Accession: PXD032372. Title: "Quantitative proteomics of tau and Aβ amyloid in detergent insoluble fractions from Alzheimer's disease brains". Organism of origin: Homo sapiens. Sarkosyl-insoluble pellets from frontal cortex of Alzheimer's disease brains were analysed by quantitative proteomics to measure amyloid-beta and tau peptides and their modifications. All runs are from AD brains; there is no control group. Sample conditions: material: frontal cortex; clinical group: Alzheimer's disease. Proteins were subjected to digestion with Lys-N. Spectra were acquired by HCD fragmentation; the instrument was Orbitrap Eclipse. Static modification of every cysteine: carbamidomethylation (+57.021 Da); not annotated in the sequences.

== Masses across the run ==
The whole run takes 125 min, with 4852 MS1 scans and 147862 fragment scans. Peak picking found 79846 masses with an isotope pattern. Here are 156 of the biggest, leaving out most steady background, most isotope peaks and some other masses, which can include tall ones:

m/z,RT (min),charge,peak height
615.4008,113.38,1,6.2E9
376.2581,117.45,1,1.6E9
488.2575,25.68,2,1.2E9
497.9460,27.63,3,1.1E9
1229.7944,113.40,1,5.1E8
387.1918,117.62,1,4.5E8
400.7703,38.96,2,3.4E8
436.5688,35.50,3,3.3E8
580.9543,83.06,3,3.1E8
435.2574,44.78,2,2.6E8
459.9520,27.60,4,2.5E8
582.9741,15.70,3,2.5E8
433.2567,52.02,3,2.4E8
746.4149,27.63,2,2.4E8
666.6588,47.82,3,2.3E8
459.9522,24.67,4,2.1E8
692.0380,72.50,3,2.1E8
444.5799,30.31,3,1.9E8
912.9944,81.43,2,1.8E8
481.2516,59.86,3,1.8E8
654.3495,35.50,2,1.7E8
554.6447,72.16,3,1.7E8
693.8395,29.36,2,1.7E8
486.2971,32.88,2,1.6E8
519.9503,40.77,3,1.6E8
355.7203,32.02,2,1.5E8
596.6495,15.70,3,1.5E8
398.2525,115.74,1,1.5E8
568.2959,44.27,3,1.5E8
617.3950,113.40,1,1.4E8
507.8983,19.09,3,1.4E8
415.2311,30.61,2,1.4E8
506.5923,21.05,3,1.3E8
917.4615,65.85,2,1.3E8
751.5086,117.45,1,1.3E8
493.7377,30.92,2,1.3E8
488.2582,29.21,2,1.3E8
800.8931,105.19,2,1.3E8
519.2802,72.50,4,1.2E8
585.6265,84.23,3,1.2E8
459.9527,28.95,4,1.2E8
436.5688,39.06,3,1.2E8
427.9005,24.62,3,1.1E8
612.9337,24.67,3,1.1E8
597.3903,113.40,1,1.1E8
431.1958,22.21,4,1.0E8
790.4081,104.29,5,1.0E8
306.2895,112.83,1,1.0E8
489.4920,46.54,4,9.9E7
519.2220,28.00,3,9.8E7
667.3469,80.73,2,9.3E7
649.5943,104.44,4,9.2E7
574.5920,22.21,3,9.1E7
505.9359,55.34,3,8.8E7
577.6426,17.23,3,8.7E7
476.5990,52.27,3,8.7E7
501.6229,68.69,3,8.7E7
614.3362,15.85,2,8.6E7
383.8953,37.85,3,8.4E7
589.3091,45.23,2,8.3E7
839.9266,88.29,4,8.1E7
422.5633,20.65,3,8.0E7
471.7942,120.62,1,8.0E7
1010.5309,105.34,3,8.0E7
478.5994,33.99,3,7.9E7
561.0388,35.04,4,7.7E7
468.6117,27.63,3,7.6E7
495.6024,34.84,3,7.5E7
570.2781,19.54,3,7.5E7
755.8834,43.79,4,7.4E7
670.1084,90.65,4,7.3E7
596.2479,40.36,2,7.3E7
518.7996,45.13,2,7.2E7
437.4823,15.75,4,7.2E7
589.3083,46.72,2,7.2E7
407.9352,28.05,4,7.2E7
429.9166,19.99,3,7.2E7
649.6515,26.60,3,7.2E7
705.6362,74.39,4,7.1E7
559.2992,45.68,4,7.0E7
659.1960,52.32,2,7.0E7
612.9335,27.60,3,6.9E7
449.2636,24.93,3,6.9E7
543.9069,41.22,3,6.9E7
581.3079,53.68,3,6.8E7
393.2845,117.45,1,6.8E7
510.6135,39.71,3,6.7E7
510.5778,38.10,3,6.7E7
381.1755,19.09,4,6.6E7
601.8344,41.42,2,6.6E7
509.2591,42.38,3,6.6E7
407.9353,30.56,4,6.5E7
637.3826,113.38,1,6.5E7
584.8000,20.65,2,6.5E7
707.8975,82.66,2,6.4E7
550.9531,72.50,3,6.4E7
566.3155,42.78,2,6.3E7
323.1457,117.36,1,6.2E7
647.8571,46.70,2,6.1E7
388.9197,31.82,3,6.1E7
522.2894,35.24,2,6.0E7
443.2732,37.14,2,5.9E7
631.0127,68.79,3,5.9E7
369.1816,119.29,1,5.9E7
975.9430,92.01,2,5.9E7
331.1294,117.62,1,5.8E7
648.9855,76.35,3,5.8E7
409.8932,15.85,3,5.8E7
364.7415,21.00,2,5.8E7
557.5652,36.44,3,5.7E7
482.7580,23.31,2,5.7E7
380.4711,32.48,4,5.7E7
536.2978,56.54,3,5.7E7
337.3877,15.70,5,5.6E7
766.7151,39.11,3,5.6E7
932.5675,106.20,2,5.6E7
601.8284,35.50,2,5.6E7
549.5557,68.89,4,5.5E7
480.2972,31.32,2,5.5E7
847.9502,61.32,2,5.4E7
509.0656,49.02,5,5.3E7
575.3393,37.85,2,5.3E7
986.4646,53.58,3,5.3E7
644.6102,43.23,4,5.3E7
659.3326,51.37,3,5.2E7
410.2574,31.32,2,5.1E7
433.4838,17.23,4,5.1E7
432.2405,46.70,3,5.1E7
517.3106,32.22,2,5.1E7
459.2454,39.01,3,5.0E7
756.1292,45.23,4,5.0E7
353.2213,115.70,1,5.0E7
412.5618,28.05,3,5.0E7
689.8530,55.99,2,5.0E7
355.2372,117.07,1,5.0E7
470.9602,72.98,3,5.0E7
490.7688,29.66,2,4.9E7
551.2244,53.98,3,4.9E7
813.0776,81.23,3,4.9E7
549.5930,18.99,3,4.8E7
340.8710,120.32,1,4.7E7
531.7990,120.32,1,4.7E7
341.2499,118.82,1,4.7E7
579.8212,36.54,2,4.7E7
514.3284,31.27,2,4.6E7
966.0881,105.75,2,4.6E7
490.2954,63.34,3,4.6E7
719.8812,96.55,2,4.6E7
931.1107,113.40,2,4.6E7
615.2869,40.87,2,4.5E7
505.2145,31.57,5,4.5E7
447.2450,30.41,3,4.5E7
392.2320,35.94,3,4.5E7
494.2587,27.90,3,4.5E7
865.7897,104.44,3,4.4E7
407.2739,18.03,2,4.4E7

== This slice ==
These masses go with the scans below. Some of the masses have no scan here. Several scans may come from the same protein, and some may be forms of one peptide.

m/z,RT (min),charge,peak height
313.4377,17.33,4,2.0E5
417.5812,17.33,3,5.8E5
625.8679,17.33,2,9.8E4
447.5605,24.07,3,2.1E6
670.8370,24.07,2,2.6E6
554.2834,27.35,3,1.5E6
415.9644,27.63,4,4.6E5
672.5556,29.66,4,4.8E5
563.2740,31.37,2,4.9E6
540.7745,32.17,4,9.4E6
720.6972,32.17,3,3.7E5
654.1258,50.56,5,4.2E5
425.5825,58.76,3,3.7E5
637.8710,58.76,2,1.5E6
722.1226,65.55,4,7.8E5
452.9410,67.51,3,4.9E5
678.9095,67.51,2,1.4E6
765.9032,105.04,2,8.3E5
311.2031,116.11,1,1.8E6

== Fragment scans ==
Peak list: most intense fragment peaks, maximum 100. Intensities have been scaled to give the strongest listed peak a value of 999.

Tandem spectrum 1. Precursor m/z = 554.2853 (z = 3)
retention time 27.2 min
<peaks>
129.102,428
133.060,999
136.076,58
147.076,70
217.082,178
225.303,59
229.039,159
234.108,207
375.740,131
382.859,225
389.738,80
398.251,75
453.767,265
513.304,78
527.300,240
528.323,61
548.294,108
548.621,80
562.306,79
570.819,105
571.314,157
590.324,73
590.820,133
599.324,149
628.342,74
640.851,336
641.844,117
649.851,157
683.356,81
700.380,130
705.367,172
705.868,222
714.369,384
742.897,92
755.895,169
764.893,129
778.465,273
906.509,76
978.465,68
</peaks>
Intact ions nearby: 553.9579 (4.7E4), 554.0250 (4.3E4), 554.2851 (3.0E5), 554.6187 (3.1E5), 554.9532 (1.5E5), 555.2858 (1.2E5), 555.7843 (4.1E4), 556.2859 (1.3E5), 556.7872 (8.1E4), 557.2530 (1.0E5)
Fragment annotation: 133.060 -> y1+ | 217.082 -> y2-NH3+ | 234.108 -> y2+ | 389.738 -> b7++ | 453.767 -> b8++ | 527.300 -> b9++ | 528.323 -> b5+ | 562.306 -> b10-NH3++ | 570.819 -> b10++ | 590.324 -> b11-H2O++ | 590.820 -> b11-NH3++ | 599.324 -> b11++ | 640.851 -> b12-H2O++ | 649.851 -> b12++ | 705.367 -> b13-H2O++ | 705.868 -> b13-NH3++ | 714.369 -> b13++ | 755.895 -> b14-H2O++ | 764.893 -> b14++ | 778.465 -> b7+
Assignment: KSRGVLHQFSGTETN
Match confidence: 99%
From: Adenylate kinase 4, mitochondrial (AK4, P27144)

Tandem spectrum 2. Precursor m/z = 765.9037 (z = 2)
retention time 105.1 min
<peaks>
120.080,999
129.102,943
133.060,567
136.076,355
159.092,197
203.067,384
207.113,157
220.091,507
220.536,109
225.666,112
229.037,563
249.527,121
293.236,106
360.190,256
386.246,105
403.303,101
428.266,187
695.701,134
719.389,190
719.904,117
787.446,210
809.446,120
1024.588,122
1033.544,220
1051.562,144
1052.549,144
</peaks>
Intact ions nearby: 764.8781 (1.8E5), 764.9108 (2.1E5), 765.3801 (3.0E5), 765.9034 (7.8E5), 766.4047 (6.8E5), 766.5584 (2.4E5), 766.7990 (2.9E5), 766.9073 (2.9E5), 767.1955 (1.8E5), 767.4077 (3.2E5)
Fragment annotation: 120.080 -> immonium F | 133.060 -> y1+ | 136.076 -> immonium Y | 159.092 -> immonium W | 203.067 -> y2-NH3+ | 220.091 -> y2+ | 360.190 -> int(PYV) | 428.266 -> b3+ | 787.446 -> b6+ | 1033.544 -> b8-H2O+ | 1051.562 -> b8+
Assignment: KIWPYVYTLFSN
Match confidence: 90%
From: Adenylate kinase 4, mitochondrial (AK4, P27144)

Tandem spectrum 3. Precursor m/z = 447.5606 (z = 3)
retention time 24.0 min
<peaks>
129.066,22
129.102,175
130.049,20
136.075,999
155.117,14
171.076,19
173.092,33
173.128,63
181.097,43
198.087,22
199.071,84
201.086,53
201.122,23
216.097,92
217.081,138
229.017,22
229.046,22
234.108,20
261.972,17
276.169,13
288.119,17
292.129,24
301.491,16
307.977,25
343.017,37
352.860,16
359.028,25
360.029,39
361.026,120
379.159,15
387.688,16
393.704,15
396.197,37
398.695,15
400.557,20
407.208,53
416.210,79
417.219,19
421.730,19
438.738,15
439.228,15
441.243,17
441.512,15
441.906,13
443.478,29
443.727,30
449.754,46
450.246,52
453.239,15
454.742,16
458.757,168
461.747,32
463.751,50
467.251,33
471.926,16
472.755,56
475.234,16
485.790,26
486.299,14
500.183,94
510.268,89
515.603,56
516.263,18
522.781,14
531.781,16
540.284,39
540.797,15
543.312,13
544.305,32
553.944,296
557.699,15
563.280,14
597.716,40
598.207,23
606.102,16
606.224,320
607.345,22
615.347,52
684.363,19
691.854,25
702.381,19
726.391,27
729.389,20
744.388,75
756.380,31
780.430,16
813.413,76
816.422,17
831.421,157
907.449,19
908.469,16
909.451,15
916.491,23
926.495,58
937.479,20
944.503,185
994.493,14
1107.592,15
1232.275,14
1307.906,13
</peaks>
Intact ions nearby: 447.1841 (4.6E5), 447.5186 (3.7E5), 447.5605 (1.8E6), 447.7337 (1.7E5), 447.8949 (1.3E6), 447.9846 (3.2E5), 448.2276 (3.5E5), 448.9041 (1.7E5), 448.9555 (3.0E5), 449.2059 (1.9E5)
Fragment annotation: 136.075 -> immonium Y | 173.092 -> int(AE-CO) | 173.128 -> int(SL-CO) | 201.086 -> int(AE) | 201.122 -> int(SL) | 216.097 -> y2-H2O+ | 217.081 -> y2-NH3+ | 234.108 -> y2+ | 288.119 -> int(AES) | 292.129 -> int(YQ) | 379.159 -> y3-H2O+ | 407.208 -> b8-H2O++ | 416.210 -> b8++ | 463.751 -> b9-H2O++ | 472.755 -> b9++ | 544.305 -> b5+ | 563.280 -> y10++ | 615.347 -> b6+ | 744.388 -> b7+ | 813.413 -> b8-H2O+ | 831.421 -> b8+ | 926.495 -> b9-H2O+ | 944.503 -> b9+
Assignment: KSKAEAESLYQS
Match confidence: 99%
From: Keratin, type II cytoskeletal 1 (KRT1, P04264) (or a close relative), a common contaminant

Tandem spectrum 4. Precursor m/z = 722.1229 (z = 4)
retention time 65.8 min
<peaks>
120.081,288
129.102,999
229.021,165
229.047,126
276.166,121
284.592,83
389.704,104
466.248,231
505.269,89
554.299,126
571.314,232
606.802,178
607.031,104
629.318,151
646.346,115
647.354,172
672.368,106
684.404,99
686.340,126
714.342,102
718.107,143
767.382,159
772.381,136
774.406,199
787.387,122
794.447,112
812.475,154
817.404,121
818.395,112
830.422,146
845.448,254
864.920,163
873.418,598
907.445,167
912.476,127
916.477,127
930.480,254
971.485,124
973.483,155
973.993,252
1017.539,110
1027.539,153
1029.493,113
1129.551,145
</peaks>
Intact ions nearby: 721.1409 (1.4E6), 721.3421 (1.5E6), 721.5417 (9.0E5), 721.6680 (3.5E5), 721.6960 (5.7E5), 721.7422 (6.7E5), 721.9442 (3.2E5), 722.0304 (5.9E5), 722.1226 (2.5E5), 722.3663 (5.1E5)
Fragment annotation: 120.081 -> b2-H2O++ | 505.269 -> b9-H2O++ | 554.299 -> b5-NH3+ | 571.314 -> b5+ | 672.368 -> y12++ | 684.404 -> b6+ | 772.381 -> y14++ | 794.447 -> b7-H2O+ | 812.475 -> b7+ | 864.920 -> y16-NH3++ | 873.418 -> y16++ | 973.483 -> y18++ | 973.993 -> y18++ 13C | 1027.539 -> b9+
Assignment: KQISNLQQSISDAEQRGENALKDAKN
Match confidence: 90%
From: Keratin, type II cytoskeletal 1 (KRT1, P04264) (or a close relative), a common contaminant

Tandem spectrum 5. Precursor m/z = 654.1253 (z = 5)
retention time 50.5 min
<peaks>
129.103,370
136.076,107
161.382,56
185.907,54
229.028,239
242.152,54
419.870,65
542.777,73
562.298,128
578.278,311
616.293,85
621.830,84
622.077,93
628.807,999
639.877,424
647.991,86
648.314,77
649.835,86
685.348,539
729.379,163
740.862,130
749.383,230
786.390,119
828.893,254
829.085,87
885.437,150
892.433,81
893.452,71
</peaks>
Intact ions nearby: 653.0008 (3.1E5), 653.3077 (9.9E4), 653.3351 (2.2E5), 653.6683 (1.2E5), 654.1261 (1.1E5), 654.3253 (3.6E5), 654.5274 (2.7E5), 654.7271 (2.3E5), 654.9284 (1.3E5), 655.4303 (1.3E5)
Fragment annotation: 136.076 -> immonium Y | 242.152 -> int(LQ) | 562.298 -> y5+ | 578.278 -> y11++ | 616.293 -> b6+ | 628.807 -> y12++ | 685.348 -> y13++ | 729.379 -> b7+ | 740.862 -> y14-NH3++ | 749.383 -> y14++ | 828.893 -> b14++ | 885.437 -> b15++ | 892.433 -> b8+
Assignment: KAEAESLYQSKYEELQITAGRHGDSVRNS
Match confidence: 90%
From: Keratin, type II cytoskeletal 1 (KRT1, P04264) (or a close relative), a common contaminant

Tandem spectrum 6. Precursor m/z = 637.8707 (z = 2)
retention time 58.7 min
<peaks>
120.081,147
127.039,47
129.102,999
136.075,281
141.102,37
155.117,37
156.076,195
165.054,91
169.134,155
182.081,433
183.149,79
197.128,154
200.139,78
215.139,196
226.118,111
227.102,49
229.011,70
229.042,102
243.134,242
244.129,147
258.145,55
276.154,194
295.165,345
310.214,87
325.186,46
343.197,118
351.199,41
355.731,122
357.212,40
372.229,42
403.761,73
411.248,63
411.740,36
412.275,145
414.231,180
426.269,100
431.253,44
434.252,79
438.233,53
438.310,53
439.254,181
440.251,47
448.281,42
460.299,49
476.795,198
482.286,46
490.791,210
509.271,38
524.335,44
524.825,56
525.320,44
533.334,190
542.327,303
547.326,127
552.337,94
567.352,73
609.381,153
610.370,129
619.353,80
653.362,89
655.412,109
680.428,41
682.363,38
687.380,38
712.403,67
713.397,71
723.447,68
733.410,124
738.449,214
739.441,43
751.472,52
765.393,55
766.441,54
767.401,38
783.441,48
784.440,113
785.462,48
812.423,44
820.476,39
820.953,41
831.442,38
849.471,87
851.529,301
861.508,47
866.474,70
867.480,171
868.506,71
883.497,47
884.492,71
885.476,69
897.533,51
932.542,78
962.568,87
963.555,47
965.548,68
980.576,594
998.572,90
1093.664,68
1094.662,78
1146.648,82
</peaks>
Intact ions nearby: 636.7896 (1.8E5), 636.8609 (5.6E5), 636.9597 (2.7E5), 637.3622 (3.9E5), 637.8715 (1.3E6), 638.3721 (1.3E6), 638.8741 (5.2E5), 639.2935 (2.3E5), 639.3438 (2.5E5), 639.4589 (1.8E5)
Fragment annotation: 136.075 -> immonium Y | 182.081 -> y1+ | 226.118 -> b2-H2O+ | 227.102 -> b2-NH3+ | 244.129 -> b2+ | 295.165 -> y2+ | 310.214 -> int(PVI) | 325.186 -> b3-H2O+ | 343.197 -> b3+ | 414.231 -> b4+ | 426.269 -> b8++ | 431.253 -> y7++ | 438.310 -> int(KPVI) | 439.254 -> int(PVIE) | 482.286 -> b9-NH3++ | 490.791 -> b9++ | 542.327 -> b5+ | 547.326 -> b10++ | 552.337 -> int(PVIEL) | 733.410 -> y6+ | 738.449 -> b7+ | 851.529 -> b8+ | 861.508 -> y7+ | 932.542 -> y8+ | 962.568 -> b9-H2O+ | 963.555 -> b9-NH3+ | 980.576 -> b9+ | 1093.664 -> b10+ | 1094.662 -> b10+ 13C | 1146.648 -> y10+
Assignment: KDVAKPVIELY
Match confidence: 99%
From: Adenylate kinase 4, mitochondrial (AK4, P27144)

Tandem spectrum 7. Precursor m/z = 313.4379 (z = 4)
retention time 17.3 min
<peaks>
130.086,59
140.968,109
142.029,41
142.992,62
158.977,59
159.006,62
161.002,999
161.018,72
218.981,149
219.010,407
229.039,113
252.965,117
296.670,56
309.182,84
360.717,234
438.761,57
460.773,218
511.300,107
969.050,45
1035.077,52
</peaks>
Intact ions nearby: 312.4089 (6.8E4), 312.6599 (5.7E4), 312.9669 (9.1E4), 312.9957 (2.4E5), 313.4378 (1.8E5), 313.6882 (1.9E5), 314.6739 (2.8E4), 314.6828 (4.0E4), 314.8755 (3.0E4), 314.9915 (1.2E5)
Fragment annotation: 296.670 -> y4++ | 309.182 -> prec-NH3++++ | 360.717 -> y5++ | 460.773 -> y7++ | 511.300 -> y8++
Assignment: KTTTVKFNRR
Match confidence: 90%
From: Programmed cell death protein 5 (PDCD5, O14737)

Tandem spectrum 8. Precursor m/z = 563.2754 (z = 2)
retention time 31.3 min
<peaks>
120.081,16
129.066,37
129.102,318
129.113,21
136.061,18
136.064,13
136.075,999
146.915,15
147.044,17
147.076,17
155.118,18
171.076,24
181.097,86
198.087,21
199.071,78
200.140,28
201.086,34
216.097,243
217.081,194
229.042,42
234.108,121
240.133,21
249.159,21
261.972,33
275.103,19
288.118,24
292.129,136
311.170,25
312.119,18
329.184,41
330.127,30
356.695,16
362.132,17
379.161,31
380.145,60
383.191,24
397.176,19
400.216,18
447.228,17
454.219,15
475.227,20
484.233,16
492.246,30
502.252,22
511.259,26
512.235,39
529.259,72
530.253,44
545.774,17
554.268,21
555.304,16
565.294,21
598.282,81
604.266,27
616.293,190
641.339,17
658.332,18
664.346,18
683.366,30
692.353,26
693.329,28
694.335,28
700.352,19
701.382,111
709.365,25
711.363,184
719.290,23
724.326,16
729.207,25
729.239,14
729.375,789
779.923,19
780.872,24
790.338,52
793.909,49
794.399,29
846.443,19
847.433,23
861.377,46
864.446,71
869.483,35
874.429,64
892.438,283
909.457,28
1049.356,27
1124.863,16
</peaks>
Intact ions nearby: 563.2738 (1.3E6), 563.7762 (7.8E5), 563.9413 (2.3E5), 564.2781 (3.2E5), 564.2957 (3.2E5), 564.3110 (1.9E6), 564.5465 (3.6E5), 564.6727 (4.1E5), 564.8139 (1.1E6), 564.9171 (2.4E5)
Against scan 3, this peptide measures about 215.12 Da lighter. Shared peaks include that scan's y2+. Moved by the same mass: that scan's b5+ to 329.184 (b3+ here), b6+ to 400.216 (b4+ here), b7+ to 529.259 (b5+ here), b8+ to 616.293 (b6+ here), b9+ to 729.375 (b7+ here).
Fragment annotation: 136.075 -> immonium Y | 200.140 -> b2+ | 201.086 -> int(AE) | 216.097 -> y2-H2O+ | 217.081 -> y2-NH3+ | 234.108 -> y2+ | 288.118 -> int(AES) | 292.129 -> int(YQ) | 311.170 -> b3-H2O+ | 312.119 -> int(EAE-H2O) | 329.184 -> b3+ | 330.127 -> int(EAE) | 379.161 -> y3-H2O+ | 380.145 -> y3-NH3+ | 383.191 -> b4-NH3+ | 397.176 -> y3+ | 400.216 -> b4+ | 492.246 -> y4-H2O+ | 511.259 -> b5-H2O+ | 512.235 -> b5-NH3+ | 529.259 -> b5+ | 554.268 -> prec-H2O++ | 598.282 -> b6-H2O+ | 616.293 -> b6+ | 701.382 -> a7+ | 711.363 -> b7-H2O+ | 729.375 -> b7+ | 864.446 -> a8+ | 874.429 -> b8-H2O+ | 892.438 -> b8+
Assignment: KAEAESLYQS
Match confidence: 99%
From: Keratin, type II cytoskeletal 1 (KRT1, P04264) (or a close relative), a common contaminant

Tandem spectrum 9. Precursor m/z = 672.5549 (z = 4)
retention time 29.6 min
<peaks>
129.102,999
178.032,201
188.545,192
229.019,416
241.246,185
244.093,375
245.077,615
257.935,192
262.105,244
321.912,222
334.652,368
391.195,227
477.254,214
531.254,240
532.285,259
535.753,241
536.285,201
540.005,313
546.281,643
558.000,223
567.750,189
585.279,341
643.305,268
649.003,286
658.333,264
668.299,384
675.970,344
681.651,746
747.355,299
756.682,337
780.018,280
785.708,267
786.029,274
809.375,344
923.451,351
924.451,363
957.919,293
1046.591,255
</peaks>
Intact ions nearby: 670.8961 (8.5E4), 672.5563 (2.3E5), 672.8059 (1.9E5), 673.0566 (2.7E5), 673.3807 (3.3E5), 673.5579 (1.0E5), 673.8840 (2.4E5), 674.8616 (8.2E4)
Fragment annotation: 244.093 -> y2-H2O+ | 245.077 -> y2-NH3+ | 262.105 -> y2+ | 334.652 -> b7++ | 391.195 -> b8++ | 535.753 -> y10++ | 643.305 -> b18+++ | 668.299 -> b7+ | 681.651 -> b19+++ | 756.682 -> b21+++ | 785.708 -> b22+++ | 809.375 -> b15++
Assignment: KCGGAGHIASDCKFQRPGDPQSAQD
Match confidence: 90%
From: Splicing factor 1 (SF1, Q15637)

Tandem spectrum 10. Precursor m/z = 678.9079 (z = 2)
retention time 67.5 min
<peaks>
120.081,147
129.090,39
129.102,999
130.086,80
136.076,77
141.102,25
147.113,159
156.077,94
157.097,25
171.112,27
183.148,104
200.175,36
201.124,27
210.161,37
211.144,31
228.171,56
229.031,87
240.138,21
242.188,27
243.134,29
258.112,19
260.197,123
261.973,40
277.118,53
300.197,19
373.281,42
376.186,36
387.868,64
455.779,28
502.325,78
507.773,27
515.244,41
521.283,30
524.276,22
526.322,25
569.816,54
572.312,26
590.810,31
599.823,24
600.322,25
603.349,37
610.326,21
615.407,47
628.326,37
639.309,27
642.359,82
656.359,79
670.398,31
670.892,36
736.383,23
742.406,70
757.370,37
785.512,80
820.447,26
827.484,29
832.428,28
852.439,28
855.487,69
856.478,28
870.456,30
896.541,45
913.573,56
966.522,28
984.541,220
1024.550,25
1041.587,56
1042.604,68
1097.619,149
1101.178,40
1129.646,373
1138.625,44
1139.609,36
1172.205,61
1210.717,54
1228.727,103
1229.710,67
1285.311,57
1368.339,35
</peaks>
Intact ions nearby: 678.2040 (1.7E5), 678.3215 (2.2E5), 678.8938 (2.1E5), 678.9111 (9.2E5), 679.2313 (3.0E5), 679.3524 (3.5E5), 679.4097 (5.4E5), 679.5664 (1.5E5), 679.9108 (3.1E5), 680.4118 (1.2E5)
Fragment annotation: 129.102 -> y1-H2O+ | 130.086 -> y1-NH3+ | 147.113 -> y1+ | 200.175 -> a2+ | 210.161 -> b2-H2O+ | 211.144 -> b2-NH3+ | 228.171 -> b2+ | 242.188 -> y2-H2O+ | 260.197 -> y2+ | 373.281 -> y3+ | 502.325 -> y4+ | 615.407 -> y5+ | 670.398 -> prec-NH3++ | 742.406 -> b7+ | 785.512 -> y7+ | 855.487 -> b8+ | 896.541 -> y8-NH3+ | 913.573 -> y8+ | 966.522 -> b9-H2O+ | 984.541 -> b9+ | 1042.604 -> y9+ | 1097.619 -> b10+ | 1129.646 -> y10+
Assignment: KVSEQGLIEILK
Match confidence: 99%
From: Programmed cell death protein 5 (PDCD5, O14737)

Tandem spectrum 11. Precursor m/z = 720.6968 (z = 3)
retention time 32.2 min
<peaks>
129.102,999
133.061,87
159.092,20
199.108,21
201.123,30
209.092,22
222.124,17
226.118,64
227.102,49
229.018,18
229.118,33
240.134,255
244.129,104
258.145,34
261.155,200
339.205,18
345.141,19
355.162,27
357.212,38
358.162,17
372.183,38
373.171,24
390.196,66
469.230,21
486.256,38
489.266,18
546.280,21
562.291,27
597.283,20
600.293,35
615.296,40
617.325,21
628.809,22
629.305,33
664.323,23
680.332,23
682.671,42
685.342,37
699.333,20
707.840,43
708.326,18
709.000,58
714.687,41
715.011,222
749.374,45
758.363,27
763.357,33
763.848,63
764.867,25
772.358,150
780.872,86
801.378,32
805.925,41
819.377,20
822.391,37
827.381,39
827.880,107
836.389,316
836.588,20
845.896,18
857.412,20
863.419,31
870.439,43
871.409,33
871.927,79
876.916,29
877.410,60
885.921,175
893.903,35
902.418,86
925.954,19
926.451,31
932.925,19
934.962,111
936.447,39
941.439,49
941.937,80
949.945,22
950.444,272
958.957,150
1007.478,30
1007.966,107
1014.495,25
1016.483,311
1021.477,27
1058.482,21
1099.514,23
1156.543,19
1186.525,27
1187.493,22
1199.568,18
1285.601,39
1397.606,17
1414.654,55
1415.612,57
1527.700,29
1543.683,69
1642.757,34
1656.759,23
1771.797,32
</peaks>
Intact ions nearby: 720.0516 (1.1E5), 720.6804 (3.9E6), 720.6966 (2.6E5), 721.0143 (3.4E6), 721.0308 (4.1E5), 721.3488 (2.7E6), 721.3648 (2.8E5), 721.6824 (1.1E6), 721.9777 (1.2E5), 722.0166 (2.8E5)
Relative to scan 5, the neutral mass is about 1106.52 Da lighter. Shared peaks include scan 5's y5+, y12++, y13++ and y14++.
Fragment annotation: 562.291 -> y5+ | 628.809 -> y12++ | 629.305 -> y12++ 13C | 685.342 -> y13++ | 714.687 -> prec-H2O+++ | 715.011 -> prec-NH3+++ | 749.374 -> y14++ | 805.925 -> y15++ | 870.439 -> y16++ | 871.409 -> y8+ | 925.954 -> y17-H2O++ | 926.451 -> y17-NH3++ | 934.962 -> y17++ | 1007.478 -> y18-H2O++ | 1007.966 -> y18-NH3++ | 1016.483 -> y18++
Assignment: KYEELQITAGRHGDSVRNS
Match confidence: 99%
From: Keratin, type II cytoskeletal 1 (KRT1, P04264) (or a close relative), a common contaminant
Probable co-eluting peptide: KDLEEWNQRQSEQVEKN, 3+, precursor 720.68. Ions: 133.061 -> y1+ | 244.129 -> b2+ | 261.155 -> y2+ | 357.212 -> b3+ | 390.196 -> y3+ | 486.256 -> b4+ | 489.266 -> y4+ | 615.296 -> b5+ | 617.325 -> y5+ | 801.378 -> b6+ | 1199.568 -> b9+

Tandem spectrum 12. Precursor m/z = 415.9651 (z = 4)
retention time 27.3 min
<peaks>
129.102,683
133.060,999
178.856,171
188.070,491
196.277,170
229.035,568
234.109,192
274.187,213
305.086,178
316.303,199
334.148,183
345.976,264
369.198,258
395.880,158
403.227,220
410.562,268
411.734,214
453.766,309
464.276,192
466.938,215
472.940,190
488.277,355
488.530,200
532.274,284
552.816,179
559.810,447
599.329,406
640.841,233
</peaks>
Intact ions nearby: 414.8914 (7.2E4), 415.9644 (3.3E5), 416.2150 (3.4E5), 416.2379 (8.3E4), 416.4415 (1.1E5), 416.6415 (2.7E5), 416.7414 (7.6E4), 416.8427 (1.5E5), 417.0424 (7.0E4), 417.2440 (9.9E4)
Same neutral mass as scan 1, in a different charge state and at about the same time. The peaks in common include that scan's b8++, b11++, y1+ and y2+.
Fragment annotation: 133.060 -> y1+ | 234.109 -> y2+ | 453.766 -> b8++ | 599.329 -> b11++ | 640.841 -> b12-H2O++
Assignment: KSRGVLHQFSGTETN
Match confidence: 90%
From: Adenylate kinase 4, mitochondrial (AK4, P27144)

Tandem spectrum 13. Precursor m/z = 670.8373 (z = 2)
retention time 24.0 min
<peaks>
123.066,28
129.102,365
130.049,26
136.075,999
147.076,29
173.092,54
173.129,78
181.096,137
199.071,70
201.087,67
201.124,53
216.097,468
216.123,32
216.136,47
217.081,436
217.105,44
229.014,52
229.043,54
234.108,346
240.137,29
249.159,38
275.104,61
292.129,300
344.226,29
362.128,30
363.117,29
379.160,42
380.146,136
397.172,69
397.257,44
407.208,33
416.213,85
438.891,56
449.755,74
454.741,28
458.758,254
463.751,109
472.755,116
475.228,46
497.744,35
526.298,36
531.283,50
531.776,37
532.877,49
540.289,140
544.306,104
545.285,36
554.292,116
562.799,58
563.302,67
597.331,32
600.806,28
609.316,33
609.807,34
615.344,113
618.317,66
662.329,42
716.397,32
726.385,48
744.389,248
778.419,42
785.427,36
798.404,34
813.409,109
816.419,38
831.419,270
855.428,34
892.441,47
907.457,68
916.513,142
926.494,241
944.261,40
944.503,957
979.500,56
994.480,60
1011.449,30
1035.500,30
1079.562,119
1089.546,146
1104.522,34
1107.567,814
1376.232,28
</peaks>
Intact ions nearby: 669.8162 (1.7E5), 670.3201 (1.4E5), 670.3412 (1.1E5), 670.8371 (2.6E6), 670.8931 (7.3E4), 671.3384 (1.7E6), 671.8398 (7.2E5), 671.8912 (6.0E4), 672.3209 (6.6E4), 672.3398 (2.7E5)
Same neutral mass as scan 3, in a different charge state and at about the same time. Shared peaks include scan 3's b5+, b6+, b7+, b8+, b8++, b9+, b9++ and y2+.
Fragment annotation: 136.075 -> immonium Y | 173.092 -> int(AE-CO) | 173.129 -> int(SL-CO) | 201.087 -> int(AE) | 201.124 -> int(SL) | 216.097 -> y2-H2O+ | 216.136 -> b2+ | 217.081 -> y2-NH3+ | 234.108 -> y2+ | 292.129 -> int(YQ) | 344.226 -> b3+ | 379.160 -> y3-H2O+ | 380.146 -> y3-NH3+ | 397.172 -> y3+ | 397.257 -> b4-H2O+ | 407.208 -> b8-H2O++ | 416.213 -> b8++ | 463.751 -> b9-H2O++ | 472.755 -> b9++ | 526.298 -> b5-H2O+ | 544.306 -> b5+ | 545.285 -> b10-H2O++ | 554.292 -> b10++ | 597.331 -> b6-H2O+ | 609.316 -> b11-H2O++ | 609.807 -> b11-NH3++ | 615.344 -> b6+ | 618.317 -> b11++ | 662.329 -> prec-NH3++ | 716.397 -> a7+ | 726.385 -> b7-H2O+ | 744.389 -> b7+ | 813.409 -> b8-H2O+ | 831.419 -> b8+ | 916.513 -> a9+ | 926.494 -> b9-H2O+ | 944.503 -> b9+ | 1089.546 -> b10-H2O+ | 1107.567 -> b10+
Assignment: KSKAEAESLYQS
Match confidence: 99%
From: Keratin, type II cytoskeletal 1 (KRT1, P04264) (or a close relative), a common contaminant

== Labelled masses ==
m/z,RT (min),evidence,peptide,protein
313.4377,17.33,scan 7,KTTTVKFNRR,PDCD5
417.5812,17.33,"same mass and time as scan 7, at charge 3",KTTTVKFNRR,PDCD5
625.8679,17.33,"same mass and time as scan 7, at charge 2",KTTTVKFNRR,PDCD5
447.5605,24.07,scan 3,KSKAEAESLYQS,"KRT1 (or a close relative), a contaminant"
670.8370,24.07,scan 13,KSKAEAESLYQS,"KRT1 (or a close relative), a contaminant"
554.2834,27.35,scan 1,KSRGVLHQFSGTETN,AK4
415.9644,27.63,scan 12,KSRGVLHQFSGTETN,AK4
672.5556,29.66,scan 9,KCGGAGHIASDCKFQRPGDPQSAQD,SF1
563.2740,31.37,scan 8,KAEAESLYQS,"KRT1 (or a close relative), a contaminant"
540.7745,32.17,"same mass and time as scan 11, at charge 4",KYEELQITAGRHGDSVRNS,"KRT1 (or a close relative), a contaminant"
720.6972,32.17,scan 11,KYEELQITAGRHGDSVRNS,"KRT1 (or a close relative), a contaminant"
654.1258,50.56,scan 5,KAEAESLYQSKYEELQITAGRHGDSVRNS,"KRT1 (or a close relative), a contaminant"
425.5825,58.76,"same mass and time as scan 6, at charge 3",KDVAKPVIELY,AK4
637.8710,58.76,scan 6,KDVAKPVIELY,AK4
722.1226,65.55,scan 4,KQISNLQQSISDAEQRGENALKDAKN,"KRT1 (or a close relative), a contaminant"
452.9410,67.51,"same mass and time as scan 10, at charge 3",KVSEQGLIEILK,PDCD5
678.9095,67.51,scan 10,KVSEQGLIEILK,PDCD5
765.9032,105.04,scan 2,KIWPYVYTLFSN,AK4
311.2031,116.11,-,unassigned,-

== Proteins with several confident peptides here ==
- Scans 1, 2, 6 and 12: 3 peptides of Adenylate kinase 4, mitochondrial (AK4, P27144). These scans cover residues 175-212 of its 223 residues.
- Scans 3, 4, 5, 8, 11 and 13: 5 peptides of Keratin, type II cytoskeletal 1 (KRT1, P04264), a common contaminant. These scans cover residues 364-394 and 417-442 of its 644 residues.
- Scans 7 and 10: 2 peptides of Programmed cell death protein 5 (PDCD5, O14737). These scans cover residues 86-97 and 105-114 of its 125 residues.